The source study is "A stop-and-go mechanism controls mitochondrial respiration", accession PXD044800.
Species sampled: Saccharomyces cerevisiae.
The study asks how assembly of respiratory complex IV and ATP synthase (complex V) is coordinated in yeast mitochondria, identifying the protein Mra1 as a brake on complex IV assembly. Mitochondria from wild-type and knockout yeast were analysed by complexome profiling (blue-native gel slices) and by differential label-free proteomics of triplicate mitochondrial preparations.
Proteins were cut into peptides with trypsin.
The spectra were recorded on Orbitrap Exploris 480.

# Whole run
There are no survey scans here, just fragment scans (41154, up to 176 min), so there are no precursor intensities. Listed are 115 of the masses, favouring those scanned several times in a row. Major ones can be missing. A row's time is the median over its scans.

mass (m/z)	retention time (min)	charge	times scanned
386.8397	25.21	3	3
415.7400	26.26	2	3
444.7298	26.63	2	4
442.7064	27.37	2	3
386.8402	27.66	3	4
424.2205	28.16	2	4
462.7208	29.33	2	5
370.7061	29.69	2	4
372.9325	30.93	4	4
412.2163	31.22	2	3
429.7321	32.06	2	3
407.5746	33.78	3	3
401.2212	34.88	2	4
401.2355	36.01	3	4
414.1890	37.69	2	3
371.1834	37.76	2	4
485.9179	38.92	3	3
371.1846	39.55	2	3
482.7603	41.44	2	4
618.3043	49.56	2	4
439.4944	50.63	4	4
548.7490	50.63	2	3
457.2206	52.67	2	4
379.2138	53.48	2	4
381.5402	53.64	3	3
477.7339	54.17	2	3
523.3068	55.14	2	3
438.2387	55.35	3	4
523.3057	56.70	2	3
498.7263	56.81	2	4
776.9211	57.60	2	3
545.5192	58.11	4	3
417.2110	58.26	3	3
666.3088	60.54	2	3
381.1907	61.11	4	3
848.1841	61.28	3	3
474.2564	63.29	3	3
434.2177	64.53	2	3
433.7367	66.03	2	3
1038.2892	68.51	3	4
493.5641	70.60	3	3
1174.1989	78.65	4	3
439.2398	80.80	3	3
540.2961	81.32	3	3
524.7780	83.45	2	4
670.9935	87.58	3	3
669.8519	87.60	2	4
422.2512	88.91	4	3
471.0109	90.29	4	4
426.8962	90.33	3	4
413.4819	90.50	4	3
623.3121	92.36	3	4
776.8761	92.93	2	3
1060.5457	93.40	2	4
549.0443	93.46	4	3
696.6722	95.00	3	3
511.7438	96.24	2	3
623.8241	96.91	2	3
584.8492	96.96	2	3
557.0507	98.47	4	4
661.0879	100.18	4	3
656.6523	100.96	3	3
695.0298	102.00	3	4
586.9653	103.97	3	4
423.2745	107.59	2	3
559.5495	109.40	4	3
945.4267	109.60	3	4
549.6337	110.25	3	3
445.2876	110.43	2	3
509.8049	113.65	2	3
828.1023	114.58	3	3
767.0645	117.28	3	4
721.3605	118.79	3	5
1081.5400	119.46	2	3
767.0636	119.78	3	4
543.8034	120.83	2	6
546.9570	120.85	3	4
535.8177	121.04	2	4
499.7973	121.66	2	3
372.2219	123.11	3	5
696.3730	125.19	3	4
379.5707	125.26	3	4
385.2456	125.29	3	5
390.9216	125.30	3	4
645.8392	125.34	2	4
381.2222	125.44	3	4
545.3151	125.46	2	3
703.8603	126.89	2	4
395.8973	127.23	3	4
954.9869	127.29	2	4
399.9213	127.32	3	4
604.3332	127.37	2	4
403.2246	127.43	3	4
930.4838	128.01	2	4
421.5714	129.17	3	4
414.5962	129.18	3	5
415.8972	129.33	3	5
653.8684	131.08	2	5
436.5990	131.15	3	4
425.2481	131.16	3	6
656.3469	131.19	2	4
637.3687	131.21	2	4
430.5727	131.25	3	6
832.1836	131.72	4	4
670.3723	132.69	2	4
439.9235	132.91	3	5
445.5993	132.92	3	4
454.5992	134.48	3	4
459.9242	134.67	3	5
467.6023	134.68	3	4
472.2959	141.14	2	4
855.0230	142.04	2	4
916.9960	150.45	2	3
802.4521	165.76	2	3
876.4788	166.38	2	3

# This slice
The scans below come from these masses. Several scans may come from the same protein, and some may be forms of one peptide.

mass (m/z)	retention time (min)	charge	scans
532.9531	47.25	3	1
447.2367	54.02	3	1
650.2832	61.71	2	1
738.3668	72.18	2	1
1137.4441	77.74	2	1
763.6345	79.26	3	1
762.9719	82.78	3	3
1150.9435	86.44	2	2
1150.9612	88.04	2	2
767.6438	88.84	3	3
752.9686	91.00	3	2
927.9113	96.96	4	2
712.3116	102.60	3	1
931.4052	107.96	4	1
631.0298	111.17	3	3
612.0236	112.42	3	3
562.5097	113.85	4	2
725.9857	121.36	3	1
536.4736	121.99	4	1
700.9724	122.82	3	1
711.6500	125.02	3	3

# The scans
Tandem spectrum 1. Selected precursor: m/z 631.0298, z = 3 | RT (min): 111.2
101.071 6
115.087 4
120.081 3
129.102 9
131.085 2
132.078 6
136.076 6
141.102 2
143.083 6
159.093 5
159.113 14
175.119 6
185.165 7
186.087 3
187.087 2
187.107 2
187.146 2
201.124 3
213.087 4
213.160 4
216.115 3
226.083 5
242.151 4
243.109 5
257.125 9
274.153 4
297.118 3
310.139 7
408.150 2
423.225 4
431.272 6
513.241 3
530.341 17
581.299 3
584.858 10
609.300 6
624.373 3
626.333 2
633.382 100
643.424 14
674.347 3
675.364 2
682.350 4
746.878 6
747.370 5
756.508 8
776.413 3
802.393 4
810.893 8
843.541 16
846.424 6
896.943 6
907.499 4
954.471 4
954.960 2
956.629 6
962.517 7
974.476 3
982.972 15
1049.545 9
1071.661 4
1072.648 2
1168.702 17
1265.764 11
Candidates, best first:
#1 AANQGALPPDLSLIVK[Carbamidomethyl]AR [75%]
Explained peaks: imm Q = 101.071; a2 = 115.087; b2 = 143.083; y1 = 175.119; IV-CO internal = 185.165; AN internal = 186.087; LS internal = 201.124; PD internal = 213.087; IV internal = 213.160; GAL internal = 242.151; NQ internal = 243.109; b3 = 257.125; PPD internal = 310.139; LPPD internal = 423.225; y3 = 431.272; b6 = 513.241; y4 = 530.341; y10^2 = 584.858; b7-NH3 = 609.300; y11-H2O^2 = 624.373; b7 = 626.333; y11^2 = 633.382; y5 = 643.424; y6 = 756.508; y7 = 843.541; y8 = 956.629; y9 = 1071.661; y10 = 1168.702; y11 = 1265.764

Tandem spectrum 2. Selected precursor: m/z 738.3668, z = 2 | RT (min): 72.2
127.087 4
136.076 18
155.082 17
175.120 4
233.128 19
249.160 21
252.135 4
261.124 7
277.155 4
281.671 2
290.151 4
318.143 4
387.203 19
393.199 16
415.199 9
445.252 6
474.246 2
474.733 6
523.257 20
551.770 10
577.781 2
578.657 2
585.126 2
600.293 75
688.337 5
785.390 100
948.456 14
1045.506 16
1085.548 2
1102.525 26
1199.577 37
Candidates, best first:
#1 YIPGPYPNEQAAR [99%]
Explained peaks: PG-CO internal = 127.087; imm Y = 136.076; PG internal = 155.082; y1 = 175.120; PY-CO internal = 233.128; a2 = 249.160; PGP internal = 252.135; PY internal = 261.124; b2 = 277.155; GPY internal = 318.143; y7^2 = 393.199; PGPY internal = 415.199; y4 = 445.252; y8^2 = 474.733; y9^2 = 523.257; y10^2 = 551.770; y11^2 = 600.293; y6 = 688.337; y7 = 785.390; y8 = 948.456; y9 = 1045.506; y10 = 1102.525; y11 = 1199.577

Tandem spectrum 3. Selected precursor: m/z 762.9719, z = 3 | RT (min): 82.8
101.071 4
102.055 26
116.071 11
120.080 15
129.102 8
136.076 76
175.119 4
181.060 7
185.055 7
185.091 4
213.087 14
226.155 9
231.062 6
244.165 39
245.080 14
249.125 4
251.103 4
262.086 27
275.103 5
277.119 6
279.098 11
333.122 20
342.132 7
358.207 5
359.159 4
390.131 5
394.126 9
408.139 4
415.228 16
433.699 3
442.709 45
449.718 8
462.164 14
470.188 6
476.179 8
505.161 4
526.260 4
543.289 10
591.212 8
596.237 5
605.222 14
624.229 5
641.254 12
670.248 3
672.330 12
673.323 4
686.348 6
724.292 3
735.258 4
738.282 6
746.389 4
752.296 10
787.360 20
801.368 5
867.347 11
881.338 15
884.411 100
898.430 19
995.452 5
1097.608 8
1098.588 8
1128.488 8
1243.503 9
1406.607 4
Candidates, best first:
#1 NM[Oxidation]AEE[Methyl]FEYDDEPDEQGNPK [50%]
#2 NM[Oxidation]AE[Methyl]EFEYDDEPDEQGNPK [35%]
Localization is not certain.
Explained peaks (top candidate): imm Q = 101.071; imm E = 102.055; imm F = 120.080; y1-H2O = 129.102; imm Y = 136.076; PD-CO internal = 185.091; PD internal = 213.087; y2-H2O = 226.155; DD internal = 231.062; y2 = 244.165; FE-CO internal = 249.125; YD-CO internal = 251.103; b2 = 262.086; FE internal = 277.119; YD internal = 279.098; b3 = 333.122; DEP internal = 342.132; y3 = 358.207; EYD-H2O internal = 390.131; YDD internal = 394.126; EYD internal = 408.139; y4 = 415.228; y8-H2O^2 = 433.699; y8^2 = 442.709; b4 = 462.164; PDEQ internal = 470.188; y5-NH3 = 526.260; y5 = 543.289; b5 = 605.222; PDEQGN internal = 641.254; y6 = 672.330; a6 = 724.292; b6-NH3 = 735.258; b6 = 752.296; y7 = 787.360; b7 = 881.338; y8 = 884.411; y9-H2O = 995.452; y10 = 1128.488; y11 = 1243.503

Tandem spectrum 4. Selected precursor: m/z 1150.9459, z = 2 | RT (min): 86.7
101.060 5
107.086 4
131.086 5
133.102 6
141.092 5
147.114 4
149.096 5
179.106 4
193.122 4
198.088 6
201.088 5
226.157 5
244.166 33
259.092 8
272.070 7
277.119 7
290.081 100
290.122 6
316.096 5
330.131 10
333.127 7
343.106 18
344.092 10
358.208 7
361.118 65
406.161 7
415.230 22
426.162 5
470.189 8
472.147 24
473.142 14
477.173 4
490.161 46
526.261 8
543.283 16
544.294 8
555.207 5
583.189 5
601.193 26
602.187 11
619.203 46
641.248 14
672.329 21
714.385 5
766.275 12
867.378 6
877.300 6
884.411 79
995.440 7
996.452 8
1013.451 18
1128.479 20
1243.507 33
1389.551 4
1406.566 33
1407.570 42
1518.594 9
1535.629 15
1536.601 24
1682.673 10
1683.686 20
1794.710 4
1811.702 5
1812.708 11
Candidates, best first:
#1 [Formyl]-NM[Oxidation]AEEFEYDDEPDEQGNPK [85%]
Explained peaks: y1 = 147.114; AE internal = 201.088; y2-H2O = 226.157; y2 = 244.166; EE internal = 259.092; b2-H2O = 272.070; EF internal = 277.119; b2 = 290.081; AEE internal = 330.131; a3 = 333.127; b3-H2O = 343.106; b3-NH3 = 344.092; y3 = 358.208; b3 = 361.118; EEF internal = 406.161; y4 = 415.230; b4-CH4SO = 426.162; PDEQ internal = 470.189; b4-H2O = 472.147; b4 = 490.161; y5-NH3 = 526.261; y5 = 543.283; b5-CH4SO = 555.207; b5-H2O = 601.193; b5 = 619.203; PDEQGN internal = 641.248; y6 = 672.329; b6 = 766.275; y8-NH3 = 867.378; b7-H2O = 877.300; y8 = 884.411; y9-H2O = 995.440; y9-H2O M+1 = 996.452; y9 = 1013.451; y10 = 1128.479; y11 = 1243.507; y12-NH3 = 1389.551; y12 = 1406.566; y12 M+1 = 1407.570; y13-NH3 = 1518.594; y13 = 1535.629; y14 = 1682.673; y14 M+1 = 1683.686; y15-NH3 = 1794.710; y15 = 1811.702; y15 M+1 = 1812.708

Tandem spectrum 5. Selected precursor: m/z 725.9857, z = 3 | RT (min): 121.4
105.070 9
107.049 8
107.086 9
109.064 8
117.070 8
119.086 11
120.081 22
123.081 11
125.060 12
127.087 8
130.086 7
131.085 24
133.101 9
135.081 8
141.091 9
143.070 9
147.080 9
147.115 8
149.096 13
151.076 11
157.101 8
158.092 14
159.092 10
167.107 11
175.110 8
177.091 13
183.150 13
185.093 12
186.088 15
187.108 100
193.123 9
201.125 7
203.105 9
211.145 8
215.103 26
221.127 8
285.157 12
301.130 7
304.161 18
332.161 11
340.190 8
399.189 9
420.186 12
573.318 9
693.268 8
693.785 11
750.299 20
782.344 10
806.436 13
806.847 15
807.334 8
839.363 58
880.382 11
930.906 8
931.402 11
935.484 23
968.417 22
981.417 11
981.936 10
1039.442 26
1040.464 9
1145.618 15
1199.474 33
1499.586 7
Candidates, best first:
#1 DVTTFLNWC[Carbamidomethyl]AEPEH[Carbamidomethyl]DER [45%]
#2 DVTTFLNWC[Carbamidomethyl]AEPEHD[Carbamidomethyl]ER [15%]
#3 DVTTFLNWC[Carbamidomethyl]AEPE[Carbamidomethyl]HDER [10%]
Localization is not certain.
Explained peaks (top candidate): imm F = 120.081; y1-NH3 = 158.092; imm W = 159.092; a2 = 187.108; VT internal = 201.125; b2 = 215.103; NW internal = 301.130; y2 = 304.161; b4-H2O = 399.189; y6^2 = 420.186; y10^2 = 693.268; y11^2 = 750.299; y12^2 = 806.847; y6 = 839.363; y13^2 = 880.382; y14^2 = 930.906; y14^2 M+1 = 931.402; y7 = 968.417; y15^2 = 981.417; y8 = 1039.442; y9 = 1199.474; y11 = 1499.586

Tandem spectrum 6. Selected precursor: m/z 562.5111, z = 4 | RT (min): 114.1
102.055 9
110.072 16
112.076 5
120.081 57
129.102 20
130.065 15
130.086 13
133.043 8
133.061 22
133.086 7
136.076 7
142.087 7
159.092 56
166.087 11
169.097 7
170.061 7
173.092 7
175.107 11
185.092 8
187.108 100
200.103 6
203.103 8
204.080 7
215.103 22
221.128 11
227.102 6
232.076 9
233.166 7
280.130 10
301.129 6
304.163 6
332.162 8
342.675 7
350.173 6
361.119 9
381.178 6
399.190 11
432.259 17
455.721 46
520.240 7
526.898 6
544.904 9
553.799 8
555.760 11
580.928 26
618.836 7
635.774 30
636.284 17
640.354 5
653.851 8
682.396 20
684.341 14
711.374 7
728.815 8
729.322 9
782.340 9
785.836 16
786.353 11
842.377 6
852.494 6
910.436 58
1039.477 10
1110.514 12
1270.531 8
Candidates, best first:
#1 DVTTFLNWC[Carbamidomethyl]AEPEHDERK [99%]
Explained peaks: imm E = 102.055; imm H = 110.072; imm F = 120.081; y1-H2O = 129.102; y1-NH3 = 130.086; imm C(cam) = 133.043; imm W = 159.092; TT-CO internal = 175.107; TT-H2O internal = 185.092; a2 = 187.108; TT internal = 203.103; C[Carbamidomethyl]A-CO internal = 204.080; b2 = 215.103; EP internal = 227.102; C[Carbamidomethyl]A internal = 232.076; NW internal = 301.129; TTF-H2O internal = 332.162; y5^2 = 342.675; TTF internal = 350.173; C[Carbamidomethyl]AE internal = 361.119; b4-H2O = 399.190; y3 = 432.259; y7^2 = 455.721; y8^2 = 520.240; y9^2 = 555.760; y10^2 = 635.774; y5 = 684.341; y11^2 = 728.815; y11^2 M+1 = 729.322; y12^2 = 785.836; y13^2 = 842.377; y7 = 910.436; y8 = 1039.477; y9 = 1110.514; y10 = 1270.531

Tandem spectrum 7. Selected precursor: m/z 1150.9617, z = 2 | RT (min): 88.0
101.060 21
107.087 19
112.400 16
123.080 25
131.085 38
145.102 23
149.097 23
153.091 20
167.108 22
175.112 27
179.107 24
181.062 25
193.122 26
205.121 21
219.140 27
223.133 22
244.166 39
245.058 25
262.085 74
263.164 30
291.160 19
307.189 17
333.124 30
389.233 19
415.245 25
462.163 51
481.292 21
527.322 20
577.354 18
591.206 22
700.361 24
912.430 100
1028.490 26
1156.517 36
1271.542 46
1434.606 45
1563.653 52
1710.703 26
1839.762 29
Candidates, best first: unassigned

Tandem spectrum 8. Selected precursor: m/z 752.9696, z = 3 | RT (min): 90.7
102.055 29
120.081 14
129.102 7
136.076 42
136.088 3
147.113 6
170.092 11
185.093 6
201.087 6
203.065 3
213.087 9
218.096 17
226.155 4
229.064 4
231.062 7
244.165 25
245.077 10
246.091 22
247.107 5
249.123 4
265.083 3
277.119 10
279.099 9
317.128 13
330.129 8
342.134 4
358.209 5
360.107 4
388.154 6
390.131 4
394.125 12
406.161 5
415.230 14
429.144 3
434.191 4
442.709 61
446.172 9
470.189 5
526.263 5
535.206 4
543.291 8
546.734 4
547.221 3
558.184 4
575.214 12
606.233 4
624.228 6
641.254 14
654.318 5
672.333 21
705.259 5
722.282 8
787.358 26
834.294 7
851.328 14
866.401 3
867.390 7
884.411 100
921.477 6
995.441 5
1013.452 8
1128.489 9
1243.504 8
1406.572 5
Compared with scan 4, the neutral mass is about 43.99 Da lighter. Shared peaks include that scan's y4, y5, y6, y8, y9, y10, y11 and y12. Moved by the same mass: scan 4's b2 to 246.091, b3 to 317.128, b4 to 446.172, b5 to 575.214, b6 to 722.282.
Candidates, best first:
#1 NMAEEFEYDDEPDEQGNPK [99%]
Explained peaks: imm E = 102.055; imm F = 120.081; y1-H2O = 129.102; imm Y = 136.076; y1 = 147.113; PD-CO internal = 185.093; AE internal = 201.087; DD-CO internal = 203.065; PD internal = 213.087; a2 = 218.096; y2-H2O = 226.155; b2-NH3 = 229.064; DD internal = 231.062; y2 = 244.165; DE internal = 245.077; b2 = 246.091; EF-CO internal = 249.123; EF internal = 277.119; YD internal = 279.099; b3 = 317.128; AEE internal = 330.129; y3 = 358.209; DDE internal = 360.107; EEF-H2O internal = 388.154; YDD internal = 394.125; EEF internal = 406.161; y4 = 415.230; b4-NH3 = 429.144; y8-NH3^2 = 434.191; y8^2 = 442.709; b4 = 446.172; PDEQ internal = 470.189; y5-NH3 = 526.263; EEFE internal = 535.206; y5 = 543.291; a5 = 547.221; b5-NH3 = 558.184; b5 = 575.214; PDEQGN internal = 641.254; y6-H2O = 654.318; y6 = 672.333; b6-NH3 = 705.259; b6 = 722.282; y7 = 787.358; b7-NH3 = 834.294; b7 = 851.328; y8-H2O = 866.401; y8-NH3 = 867.390; y8 = 884.411; y9-H2O = 995.441; y9 = 1013.452; y10 = 1128.489; y11 = 1243.504; y12 = 1406.572

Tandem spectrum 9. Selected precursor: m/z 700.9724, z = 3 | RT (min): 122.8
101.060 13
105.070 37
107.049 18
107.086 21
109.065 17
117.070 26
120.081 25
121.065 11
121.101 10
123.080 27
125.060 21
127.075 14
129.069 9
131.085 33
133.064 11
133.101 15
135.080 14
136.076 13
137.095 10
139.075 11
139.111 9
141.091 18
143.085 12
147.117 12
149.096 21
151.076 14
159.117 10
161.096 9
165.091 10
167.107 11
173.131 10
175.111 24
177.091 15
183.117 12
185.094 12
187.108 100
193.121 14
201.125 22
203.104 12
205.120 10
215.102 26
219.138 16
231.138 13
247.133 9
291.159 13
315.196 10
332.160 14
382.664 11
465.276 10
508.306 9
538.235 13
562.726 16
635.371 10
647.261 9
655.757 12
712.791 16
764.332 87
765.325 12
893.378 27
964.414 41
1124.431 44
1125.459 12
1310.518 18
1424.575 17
Against scan 6, the neutral mass is about 146.12 Da lighter. The peaks in common include scan 6's b2. Moved by the same mass, divided by the ion's charge: scan 6's y7 to 764.332 (y6 here), y7^2 to 382.664 (y6^2 here), y9 to 964.414 (y8 here), y10 to 1124.431 (y9 here), y10^2 to 562.726 (y9^2 here).
Candidates, best first:
#1 DVTTFLNWC[Carbamidomethyl]AEPEHD[Dehydrated]ER [60%]
#2 DVTTFLNWC[Carbamidomethyl]AEPEHDE[Dehydrated]R [30%]
Localization is not certain.
Explained peaks (top candidate): imm F = 120.081; a2 = 187.108; b2 = 215.102; y6^2 = 382.664; y4 = 538.235; y9^2 = 562.726; y10-NH3^2 = 647.261; y10^2 = 655.757; y11^2 = 712.791; y6 = 764.332; y7 = 893.378; y8 = 964.414; y9 = 1124.431; y10 = 1310.518; y11 = 1424.575

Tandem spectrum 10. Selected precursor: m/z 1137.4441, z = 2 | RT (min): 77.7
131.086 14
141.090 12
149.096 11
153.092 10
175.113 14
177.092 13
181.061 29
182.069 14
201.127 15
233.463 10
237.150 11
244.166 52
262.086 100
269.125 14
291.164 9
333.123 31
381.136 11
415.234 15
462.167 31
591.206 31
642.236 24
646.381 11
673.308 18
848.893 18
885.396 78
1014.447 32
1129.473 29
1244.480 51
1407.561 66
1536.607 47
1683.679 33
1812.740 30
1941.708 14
Candidates, best first:
#1 NM[Oxidation]AEEFEYDDEPDEQ[Deamidated]GNPK [80%]
Explained peaks: y2 = 244.166; b2 = 262.086; b3-CH4SO = 269.125; b3 = 333.123; y4 = 415.234; b4 = 462.167; b5 = 591.206; PDEQ[Deamidated]GN internal = 642.236; y6 = 673.308; y8 = 885.396; y9 = 1014.447; y10 = 1129.473; y11 = 1244.480; y12 = 1407.561; y13 = 1536.607; y14 = 1683.679; y15 = 1812.740

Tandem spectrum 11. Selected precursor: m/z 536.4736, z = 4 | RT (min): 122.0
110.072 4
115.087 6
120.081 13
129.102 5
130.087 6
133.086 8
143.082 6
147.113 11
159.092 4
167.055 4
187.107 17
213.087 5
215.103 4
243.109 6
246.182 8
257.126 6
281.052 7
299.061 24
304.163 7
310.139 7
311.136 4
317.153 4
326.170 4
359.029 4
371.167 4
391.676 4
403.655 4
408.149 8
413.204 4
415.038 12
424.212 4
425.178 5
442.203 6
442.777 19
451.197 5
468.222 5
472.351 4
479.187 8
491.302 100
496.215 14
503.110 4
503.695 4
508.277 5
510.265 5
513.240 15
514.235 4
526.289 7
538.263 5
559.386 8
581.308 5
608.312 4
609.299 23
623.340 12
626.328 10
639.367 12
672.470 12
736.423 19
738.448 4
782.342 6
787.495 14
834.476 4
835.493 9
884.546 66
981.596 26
Candidates, best first: unknown

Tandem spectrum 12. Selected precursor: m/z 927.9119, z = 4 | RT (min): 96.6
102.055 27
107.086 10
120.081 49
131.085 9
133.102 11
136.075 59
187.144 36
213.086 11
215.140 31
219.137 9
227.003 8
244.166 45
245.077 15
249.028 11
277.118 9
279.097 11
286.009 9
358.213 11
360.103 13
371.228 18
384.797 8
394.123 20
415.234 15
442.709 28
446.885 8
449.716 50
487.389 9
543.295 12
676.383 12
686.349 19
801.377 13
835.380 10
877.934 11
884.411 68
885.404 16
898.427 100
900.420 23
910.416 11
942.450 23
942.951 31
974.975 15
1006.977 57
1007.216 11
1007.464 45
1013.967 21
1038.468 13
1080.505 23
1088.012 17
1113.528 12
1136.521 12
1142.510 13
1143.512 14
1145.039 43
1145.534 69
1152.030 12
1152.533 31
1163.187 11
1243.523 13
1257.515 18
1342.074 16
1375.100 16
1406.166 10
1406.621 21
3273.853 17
Relative to scan 4, this peptide measures about 1407.74 Da heavier. The peaks in common include that scan's y2, y3, y4 and y5.
Candidates, best first:
#1 TLVGVSHTNEEVRNM[Oxidation]AEEFEYDDEPDE[Methyl]QGNPK [85%]
Explained peaks: imm E = 102.055; imm F = 120.081; imm Y = 136.075; a2 = 187.144; PD internal = 213.086; b2 = 215.140; y2 = 244.166; DE internal = 245.077; EF internal = 277.118; YD internal = 279.097; y3 = 358.213; DDE internal = 360.103; b4 = 371.228; YDD internal = 394.123; y4 = 415.234; y8^2 = 449.716; y5 = 543.295; b7-H2O = 676.383; y6 = 686.349; y7 = 801.377; b16^2 = 877.934; y8 = 898.427; b17^2 = 942.450; b17^2 M+1 = 942.951; b18^2 = 1006.977; b19^2 = 1080.505; b20-NH3^2 = 1136.521; y10 = 1142.510; y10 M+1 = 1143.512; b20^2 = 1145.039; b20^2 M+1 = 1145.534; y11 = 1257.515

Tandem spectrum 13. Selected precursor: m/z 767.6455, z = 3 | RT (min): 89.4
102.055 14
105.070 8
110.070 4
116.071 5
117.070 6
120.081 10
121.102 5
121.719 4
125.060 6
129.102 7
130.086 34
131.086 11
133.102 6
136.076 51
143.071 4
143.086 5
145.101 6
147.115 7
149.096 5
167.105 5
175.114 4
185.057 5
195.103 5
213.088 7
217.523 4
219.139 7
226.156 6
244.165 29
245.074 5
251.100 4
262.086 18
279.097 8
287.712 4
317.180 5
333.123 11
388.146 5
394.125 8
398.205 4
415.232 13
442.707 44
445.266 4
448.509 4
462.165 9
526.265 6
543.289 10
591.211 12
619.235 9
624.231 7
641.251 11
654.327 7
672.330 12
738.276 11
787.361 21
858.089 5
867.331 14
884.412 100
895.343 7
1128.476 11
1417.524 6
Candidates, best first: unknown

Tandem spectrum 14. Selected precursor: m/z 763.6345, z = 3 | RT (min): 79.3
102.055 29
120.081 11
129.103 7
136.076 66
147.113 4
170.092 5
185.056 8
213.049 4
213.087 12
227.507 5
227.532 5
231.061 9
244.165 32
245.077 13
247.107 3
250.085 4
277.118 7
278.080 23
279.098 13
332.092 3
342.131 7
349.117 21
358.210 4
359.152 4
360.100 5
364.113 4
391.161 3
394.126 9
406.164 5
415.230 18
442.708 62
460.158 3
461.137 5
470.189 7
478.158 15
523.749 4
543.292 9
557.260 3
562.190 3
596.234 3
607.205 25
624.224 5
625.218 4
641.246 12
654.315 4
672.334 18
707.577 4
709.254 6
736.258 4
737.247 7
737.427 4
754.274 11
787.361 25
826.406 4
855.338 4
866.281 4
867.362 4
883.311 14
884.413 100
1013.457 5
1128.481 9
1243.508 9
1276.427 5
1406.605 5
Against scan 8, this peptide measures about 31.99 Da heavier. The peaks in common include scan 8's y5, y6, y7, y8, y8^2, y9, y10 and y11. Moved by the same mass: scan 8's b2 to 278.080, b3 to 349.117, b4 to 478.158, b5 to 607.205, b6 to 754.274.
Candidates, best first:
#1 NM[Dioxidation]AEEFEYDDEPDEQGNPK [85%]
Explained peaks: imm E = 102.055; imm F = 120.081; y1-H2O = 129.103; imm Y = 136.076; y1 = 147.113; PD internal = 213.087; DD internal = 231.061; y2 = 244.165; DE internal = 245.077; a2 = 250.085; EF internal = 277.118; b2 = 278.080; YD internal = 279.098; b3-NH3 = 332.092; DEP internal = 342.131; b3 = 349.117; y3 = 358.210; YDD internal = 394.126; EEF internal = 406.164; y4 = 415.230; y8^2 = 442.708; b4-H2O = 460.158; b4-NH3 = 461.137; PDEQ internal = 470.189; b4 = 478.158; y5 = 543.292; b5 = 607.205; y6-H2O = 654.315; y6 = 672.334; b6-H2O = 736.258; b6-NH3 = 737.247; b6 = 754.274; y7 = 787.361; b7-NH3 = 866.281; b7 = 883.311; y8 = 884.413; y9 = 1013.457; y10 = 1128.481; y11 = 1243.508; b10 = 1276.427

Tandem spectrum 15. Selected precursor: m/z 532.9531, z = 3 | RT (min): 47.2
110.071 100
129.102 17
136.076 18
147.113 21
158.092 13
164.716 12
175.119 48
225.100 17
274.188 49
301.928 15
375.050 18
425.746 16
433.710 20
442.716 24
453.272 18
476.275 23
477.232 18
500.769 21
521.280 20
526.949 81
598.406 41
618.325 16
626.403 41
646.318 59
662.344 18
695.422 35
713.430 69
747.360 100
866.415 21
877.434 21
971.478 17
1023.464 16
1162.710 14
Candidates, best first:
#1 RTLVGVSHTNEEVR [90%]
Explained peaks: imm H = 110.071; y1-NH3 = 158.092; y1 = 175.119; SH internal = 225.100; y2 = 274.188; b8^2 = 425.746; y7-H2O^2 = 433.710; y7^2 = 442.716; b9^2 = 476.275; y8-H2O^2 = 477.232; precursor-H2O^3 = 526.949; a6 = 598.406; b6 = 626.403; y5 = 646.318; b12^2 = 662.344; b7-H2O = 695.422; b7 = 713.430; y6 = 747.360; y7-H2O = 866.415

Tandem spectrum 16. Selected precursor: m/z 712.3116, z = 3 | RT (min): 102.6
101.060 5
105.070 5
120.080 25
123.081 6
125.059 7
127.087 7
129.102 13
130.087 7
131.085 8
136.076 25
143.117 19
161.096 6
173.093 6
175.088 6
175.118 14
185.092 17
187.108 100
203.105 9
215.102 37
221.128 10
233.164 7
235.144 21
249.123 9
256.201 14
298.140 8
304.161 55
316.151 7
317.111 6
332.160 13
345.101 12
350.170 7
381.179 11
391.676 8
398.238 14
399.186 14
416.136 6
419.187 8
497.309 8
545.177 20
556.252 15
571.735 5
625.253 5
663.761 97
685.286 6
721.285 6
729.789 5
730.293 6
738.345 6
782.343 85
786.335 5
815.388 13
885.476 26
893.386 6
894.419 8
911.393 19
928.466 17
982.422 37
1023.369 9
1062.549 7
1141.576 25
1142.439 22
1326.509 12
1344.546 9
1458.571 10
Compared with scan 6, the neutral mass is about 112.10 Da lighter. The peaks in common include scan 6's b2. Moved by the same mass, divided by the ion's charge: that scan's y12^2 to 729.789 (y11^2 here), y13^2 to 786.335 (y12^2 here).
Candidates, best first:
#1 DVTTFLNW[Oxidation]C[Carbamidomethyl]AEPEHDER [90%]
Explained peaks: imm F = 120.080; y1 = 175.118; TT-H2O internal = 185.092; a2 = 187.108; TT internal = 203.105; b2 = 215.102; TF-CO internal = 221.128; TF internal = 249.123; b3-H2O = 298.140; y2 = 304.161; b3 = 316.151; TTF-H2O internal = 332.160; TTF internal = 350.170; y6^2 = 391.676; b4-H2O = 399.186; y3 = 419.187; y4 = 556.252; y9^2 = 571.735; y10-H2O^2 = 663.761; y5 = 685.286; y11-NH3^2 = 721.285; y11^2 = 729.789; y11^2 M+1 = 730.293; y6 = 782.343; y12^2 = 786.335; y7-H2O = 893.386; y7 = 911.393; y8 = 982.422; y9 = 1142.439; y10-H2O = 1326.509; y10 = 1344.546; y11 = 1458.571

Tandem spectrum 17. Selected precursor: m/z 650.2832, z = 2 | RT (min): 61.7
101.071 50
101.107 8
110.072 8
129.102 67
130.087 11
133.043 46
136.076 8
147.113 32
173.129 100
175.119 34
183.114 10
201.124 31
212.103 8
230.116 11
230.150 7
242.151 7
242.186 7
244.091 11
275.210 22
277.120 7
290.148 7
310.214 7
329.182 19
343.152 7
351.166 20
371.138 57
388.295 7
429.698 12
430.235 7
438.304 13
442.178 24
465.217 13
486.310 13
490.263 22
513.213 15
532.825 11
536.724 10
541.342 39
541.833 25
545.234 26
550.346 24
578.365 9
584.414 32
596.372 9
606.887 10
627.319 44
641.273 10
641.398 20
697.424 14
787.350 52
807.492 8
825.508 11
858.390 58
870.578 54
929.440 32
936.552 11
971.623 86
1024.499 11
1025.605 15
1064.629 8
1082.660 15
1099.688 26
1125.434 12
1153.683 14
Candidates, best first:
#1 [Glu->pyro-Glu]-EVC[Carbamidomethyl]AAC[Carbamidomethyl]HSLDR [75%]
Explained peaks: imm H = 110.072; imm C(cam) = 133.043; y1 = 175.119; a2 = 183.114; y2 = 290.148; b3 = 371.138; y7^2 = 429.698; b4 = 442.178; y8^2 = 465.217; y4 = 490.263; b5 = 513.213; y9-NH3^2 = 536.724; y9^2 = 545.234; y5 = 627.319; precursor-H2O^2 = 641.273; y6 = 787.350; y7 = 858.390; y8 = 929.440; b10 = 1125.434

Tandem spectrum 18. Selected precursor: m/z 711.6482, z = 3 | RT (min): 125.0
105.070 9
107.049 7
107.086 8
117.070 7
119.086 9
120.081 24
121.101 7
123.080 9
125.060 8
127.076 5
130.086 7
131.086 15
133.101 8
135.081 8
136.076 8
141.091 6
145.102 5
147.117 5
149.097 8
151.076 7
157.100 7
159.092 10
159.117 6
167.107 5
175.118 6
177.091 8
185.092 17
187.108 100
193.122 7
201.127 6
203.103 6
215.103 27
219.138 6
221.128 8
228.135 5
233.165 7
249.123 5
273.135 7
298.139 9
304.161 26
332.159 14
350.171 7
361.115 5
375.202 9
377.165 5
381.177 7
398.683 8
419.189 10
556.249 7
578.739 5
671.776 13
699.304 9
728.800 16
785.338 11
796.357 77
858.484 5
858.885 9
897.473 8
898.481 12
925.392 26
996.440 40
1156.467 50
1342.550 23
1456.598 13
Compared with scan 16, the neutral mass is about 1.99 Da lighter. The peaks in common include that scan's b2, y1, y2, y3 and y4. Moved by the same mass, divided by the ion's charge: that scan's y10 to 1342.550, y11 to 1456.598, y11^2 to 728.800, y12^2 to 785.338.
Candidates, best first:
#1 DVTTFLNWC[Carbamidomethyl]AEPE[Methyl]HDER [90%]
Explained peaks: imm F = 120.081; imm W = 159.092; y1 = 175.118; TT-H2O internal = 185.092; a2 = 187.108; TT internal = 203.103; b2 = 215.103; TF-CO internal = 221.128; LN internal = 228.135; TF internal = 249.123; b3-H2O = 298.139; y2 = 304.161; TTF-H2O internal = 332.159; TTF internal = 350.171; C[Carbamidomethyl]AE internal = 361.115; FLN internal = 375.202; y6^2 = 398.683; y3 = 419.189; y4 = 556.249; y9^2 = 578.739; y10^2 = 671.776; y5 = 699.304; y11^2 = 728.800; y12^2 = 785.338; y6 = 796.357; y13^2 = 858.885; y7 = 925.392; y8 = 996.440; y9 = 1156.467; y10 = 1342.550; y11 = 1456.598

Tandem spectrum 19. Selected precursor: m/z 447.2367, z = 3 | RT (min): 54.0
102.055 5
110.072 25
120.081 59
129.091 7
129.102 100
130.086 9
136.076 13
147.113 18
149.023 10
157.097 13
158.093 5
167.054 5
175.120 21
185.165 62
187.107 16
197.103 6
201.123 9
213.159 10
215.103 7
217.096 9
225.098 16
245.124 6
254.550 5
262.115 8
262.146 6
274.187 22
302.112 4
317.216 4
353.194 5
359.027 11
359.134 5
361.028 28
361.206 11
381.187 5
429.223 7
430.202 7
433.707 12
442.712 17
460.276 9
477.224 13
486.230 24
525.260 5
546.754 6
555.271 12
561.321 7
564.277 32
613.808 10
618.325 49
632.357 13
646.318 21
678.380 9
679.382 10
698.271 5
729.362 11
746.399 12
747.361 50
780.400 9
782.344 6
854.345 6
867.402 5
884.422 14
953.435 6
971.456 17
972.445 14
Compared with scan 15, the neutral mass is about 257.15 Da lighter. Shared peaks include that scan's y1, y2, y5, y6 and y7^2.
Candidates, best first:
#1 LVGVSHTNEEVR [99%]
Explained peaks: imm E = 102.055; imm H = 110.072; VG-CO internal = 129.102; VG internal = 157.097; y1-NH3 = 158.093; y1 = 175.120; a2 = 185.165; VS internal = 187.107; SH-CO internal = 197.103; b2 = 213.159; SH internal = 225.098; y2 = 274.187; GVSH internal = 381.187; y7-H2O^2 = 433.707; y7^2 = 442.712; y8-H2O^2 = 477.224; y8^2 = 486.230; y10-H2O^2 = 555.271; y10^2 = 564.277; y11^2 = 613.808; y5 = 646.318; y6-H2O = 729.362; y6 = 747.361; y7-NH3 = 867.402; y7 = 884.422; y8-H2O = 953.435; y8 = 971.456

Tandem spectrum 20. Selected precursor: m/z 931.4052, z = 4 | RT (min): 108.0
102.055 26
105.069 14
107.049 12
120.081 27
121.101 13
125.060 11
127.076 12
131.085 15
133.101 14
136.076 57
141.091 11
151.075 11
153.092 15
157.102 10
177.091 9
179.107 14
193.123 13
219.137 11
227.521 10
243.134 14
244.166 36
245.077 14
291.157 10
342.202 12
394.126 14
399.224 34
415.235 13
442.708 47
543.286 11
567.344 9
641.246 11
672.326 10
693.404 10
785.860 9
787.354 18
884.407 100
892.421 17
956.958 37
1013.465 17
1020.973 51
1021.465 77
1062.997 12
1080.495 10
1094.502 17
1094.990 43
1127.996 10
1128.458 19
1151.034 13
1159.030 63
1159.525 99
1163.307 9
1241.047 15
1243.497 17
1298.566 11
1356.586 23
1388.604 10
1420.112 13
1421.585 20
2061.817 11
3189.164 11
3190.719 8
Candidates, best first:
#1 [Formyl]-TLVGVSHTNEEVRNM[Oxidation]AEEFEYDDEPDEQGNPK [35%]
Explained peaks: a1 = 102.055; imm F = 120.081; imm Y = 136.076; b2 = 243.134; y2 = 244.166; DE internal = 245.077; b3 = 342.202; YDD internal = 394.126; b4 = 399.224; y4 = 415.235; y8^2 = 442.708; y5 = 543.286; y6 = 672.326; y7 = 787.354; y8 = 884.407; y9 = 1013.465; b18^2 = 1020.973; b19^2 = 1094.502; y10 = 1128.458; b20^2 = 1159.030; b20^2 M+1 = 1159.525; y11 = 1243.497; b24^2 = 1420.112

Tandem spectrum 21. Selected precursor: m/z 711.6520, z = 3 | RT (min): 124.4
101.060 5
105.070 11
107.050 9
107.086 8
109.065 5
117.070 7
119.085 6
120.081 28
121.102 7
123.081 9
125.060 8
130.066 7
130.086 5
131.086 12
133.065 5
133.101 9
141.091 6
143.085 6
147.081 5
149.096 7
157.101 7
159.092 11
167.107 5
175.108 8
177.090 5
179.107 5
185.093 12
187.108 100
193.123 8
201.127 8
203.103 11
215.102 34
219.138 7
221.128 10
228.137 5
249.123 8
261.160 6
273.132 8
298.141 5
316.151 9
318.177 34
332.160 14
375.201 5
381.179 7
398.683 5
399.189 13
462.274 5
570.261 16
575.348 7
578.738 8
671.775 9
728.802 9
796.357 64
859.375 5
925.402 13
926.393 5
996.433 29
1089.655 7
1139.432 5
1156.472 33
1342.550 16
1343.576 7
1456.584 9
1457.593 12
The same precursor as scan 18. A modification may sit on another residue here, which would move the fragments between the two sites. Recurring here: scan 18's y7, y8, y9, y9^2, y10, y10^2, y11 and y11^2.
Candidates, best first:
#1 DVTTFLNWC[Carbamidomethyl]AEPEHDE[Methyl]R [85%]
Explained peaks: imm F = 120.081; imm W = 159.092; TT-CO internal = 175.108; TT-H2O internal = 185.093; a2 = 187.108; TT internal = 203.103; b2 = 215.102; TF-CO internal = 221.128; TF internal = 249.123; FL internal = 261.160; b3-H2O = 298.141; b3 = 316.151; y2 = 318.177; FLN internal = 375.201; y6^2 = 398.683; b4-H2O = 399.189; y4 = 570.261; y9^2 = 578.738; y10^2 = 671.775; y11^2 = 728.802; y6 = 796.357; y7 = 925.402; y8 = 996.433; y9-NH3 = 1139.432; y9 = 1156.472; y10 = 1342.550; y11 = 1456.584; y11 M+1 = 1457.593

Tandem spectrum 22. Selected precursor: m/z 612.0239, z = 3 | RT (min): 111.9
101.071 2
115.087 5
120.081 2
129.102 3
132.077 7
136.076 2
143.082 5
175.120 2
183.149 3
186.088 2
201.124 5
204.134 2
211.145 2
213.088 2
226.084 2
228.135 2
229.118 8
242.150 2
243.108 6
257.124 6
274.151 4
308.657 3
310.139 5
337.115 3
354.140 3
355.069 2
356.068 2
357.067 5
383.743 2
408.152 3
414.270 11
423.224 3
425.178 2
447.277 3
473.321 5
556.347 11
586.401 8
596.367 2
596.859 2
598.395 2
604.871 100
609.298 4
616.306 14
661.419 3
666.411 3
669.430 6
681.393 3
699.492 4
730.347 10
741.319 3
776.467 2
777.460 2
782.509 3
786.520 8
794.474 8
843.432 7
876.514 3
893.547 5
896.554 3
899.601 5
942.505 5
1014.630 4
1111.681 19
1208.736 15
Candidates, best first:
#1 AANQGALPPDLSLIVKAR [99%]
Explained peaks: imm Q = 101.071; a2 = 115.087; b2 = 143.082; y1 = 175.120; LP-CO internal = 183.149; AN internal = 186.088; LS internal = 201.124; LP internal = 211.145; PD internal = 213.088; DL internal = 229.118; GAL internal = 242.150; NQ internal = 243.108; b3 = 257.124; PPD internal = 310.139; LPPD internal = 423.224; b5-NH3 = 425.178; y4 = 473.321; y10^2 = 556.347; y5 = 586.401; y11-NH3^2 = 596.367; y11^2 = 604.871; b7-NH3 = 609.298; y12^2 = 661.419; y6 = 699.492; y7 = 786.520; y8 = 899.601; y9 = 1014.630; y10 = 1111.681; y11 = 1208.736

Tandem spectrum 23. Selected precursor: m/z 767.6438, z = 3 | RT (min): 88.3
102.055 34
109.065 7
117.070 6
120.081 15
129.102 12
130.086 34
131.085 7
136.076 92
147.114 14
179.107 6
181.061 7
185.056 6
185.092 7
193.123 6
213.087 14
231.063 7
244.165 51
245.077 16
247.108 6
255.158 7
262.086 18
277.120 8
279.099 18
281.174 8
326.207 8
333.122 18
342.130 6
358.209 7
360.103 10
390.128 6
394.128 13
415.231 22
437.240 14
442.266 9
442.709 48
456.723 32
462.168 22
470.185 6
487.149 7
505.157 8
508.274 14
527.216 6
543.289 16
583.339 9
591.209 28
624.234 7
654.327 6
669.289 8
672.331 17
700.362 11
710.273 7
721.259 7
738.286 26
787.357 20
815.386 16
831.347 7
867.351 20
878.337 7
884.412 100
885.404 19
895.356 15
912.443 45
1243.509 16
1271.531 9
Candidates, best first: not identified

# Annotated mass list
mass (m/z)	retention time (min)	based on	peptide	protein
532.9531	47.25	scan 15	RTLVGVSHTNEEVR	CYT1
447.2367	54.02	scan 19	LVGVSHTNEEVR	CYT1
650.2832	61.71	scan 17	[Glu->pyro-Glu]-EVC[Carbamidomethyl]AAC[Carbamidomethyl]HSLDR (uncertain)	CYT1, if the peptide is right
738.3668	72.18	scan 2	YIPGPYPNEQAAR	CYT1
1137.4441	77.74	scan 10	NM[Oxidation]AEEFEYDDEPDEQ[Deamidated]GNPK (uncertain)	CYT1, if the peptide is right
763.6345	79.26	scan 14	NM[Dioxidation]AEEFEYDDEPDEQGNPK	CYT1
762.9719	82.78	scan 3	NM[Oxidation]AEE[Methyl]FEYDDEPDEQGNPK (site uncertain)	CYT1
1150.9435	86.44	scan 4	[Formyl]-NM[Oxidation]AEEFEYDDEPDEQGNPK	CYT1
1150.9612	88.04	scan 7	unknown	-
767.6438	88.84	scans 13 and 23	unknown	-
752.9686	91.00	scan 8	NMAEEFEYDDEPDEQGNPK	CYT1
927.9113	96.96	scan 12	TLVGVSHTNEEVRNM[Oxidation]AEEFEYDDEPDE[Methyl]QGNPK	CYT1
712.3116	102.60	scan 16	DVTTFLNW[Oxidation]C[Carbamidomethyl]AEPEHDER	CYT1
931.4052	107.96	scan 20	[Formyl]-TLVGVSHTNEEVRNM[Oxidation]AEEFEYDDEPDEQGNPK (only a guess)	CYT1, if the peptide is right
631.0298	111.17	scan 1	AANQGALPPDLSLIVK[Carbamidomethyl]AR (uncertain)	CYT1, if the peptide is right
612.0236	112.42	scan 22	AANQGALPPDLSLIVKAR	CYT1
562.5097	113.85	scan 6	DVTTFLNWC[Carbamidomethyl]AEPEHDERK	CYT1
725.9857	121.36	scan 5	DVTTFLNWC[Carbamidomethyl]AEPEH[Carbamidomethyl]DER (only a guess)	CYT1, if the peptide is right
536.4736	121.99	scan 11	unknown	-
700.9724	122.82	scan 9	DVTTFLNWC[Carbamidomethyl]AEPEHD[Dehydrated]ER (site uncertain)	CYT1
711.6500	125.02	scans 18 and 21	DVTTFLNWC[Carbamidomethyl]AEPE[Methyl]HDER	CYT1

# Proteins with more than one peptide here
- Scans 2, 3, 4, 6, 8, 9, 12, 14, 15, 16, 18, 19, 21 and 22: 8 peptides of Cytochrome c1, heme protein, mitochondrial (CYT1, P07143). These scans cover residues 113-145, 154-184 and 250-267 of its 309 residues. Scans 1, 5, 10, 17 and 20 may belong here too.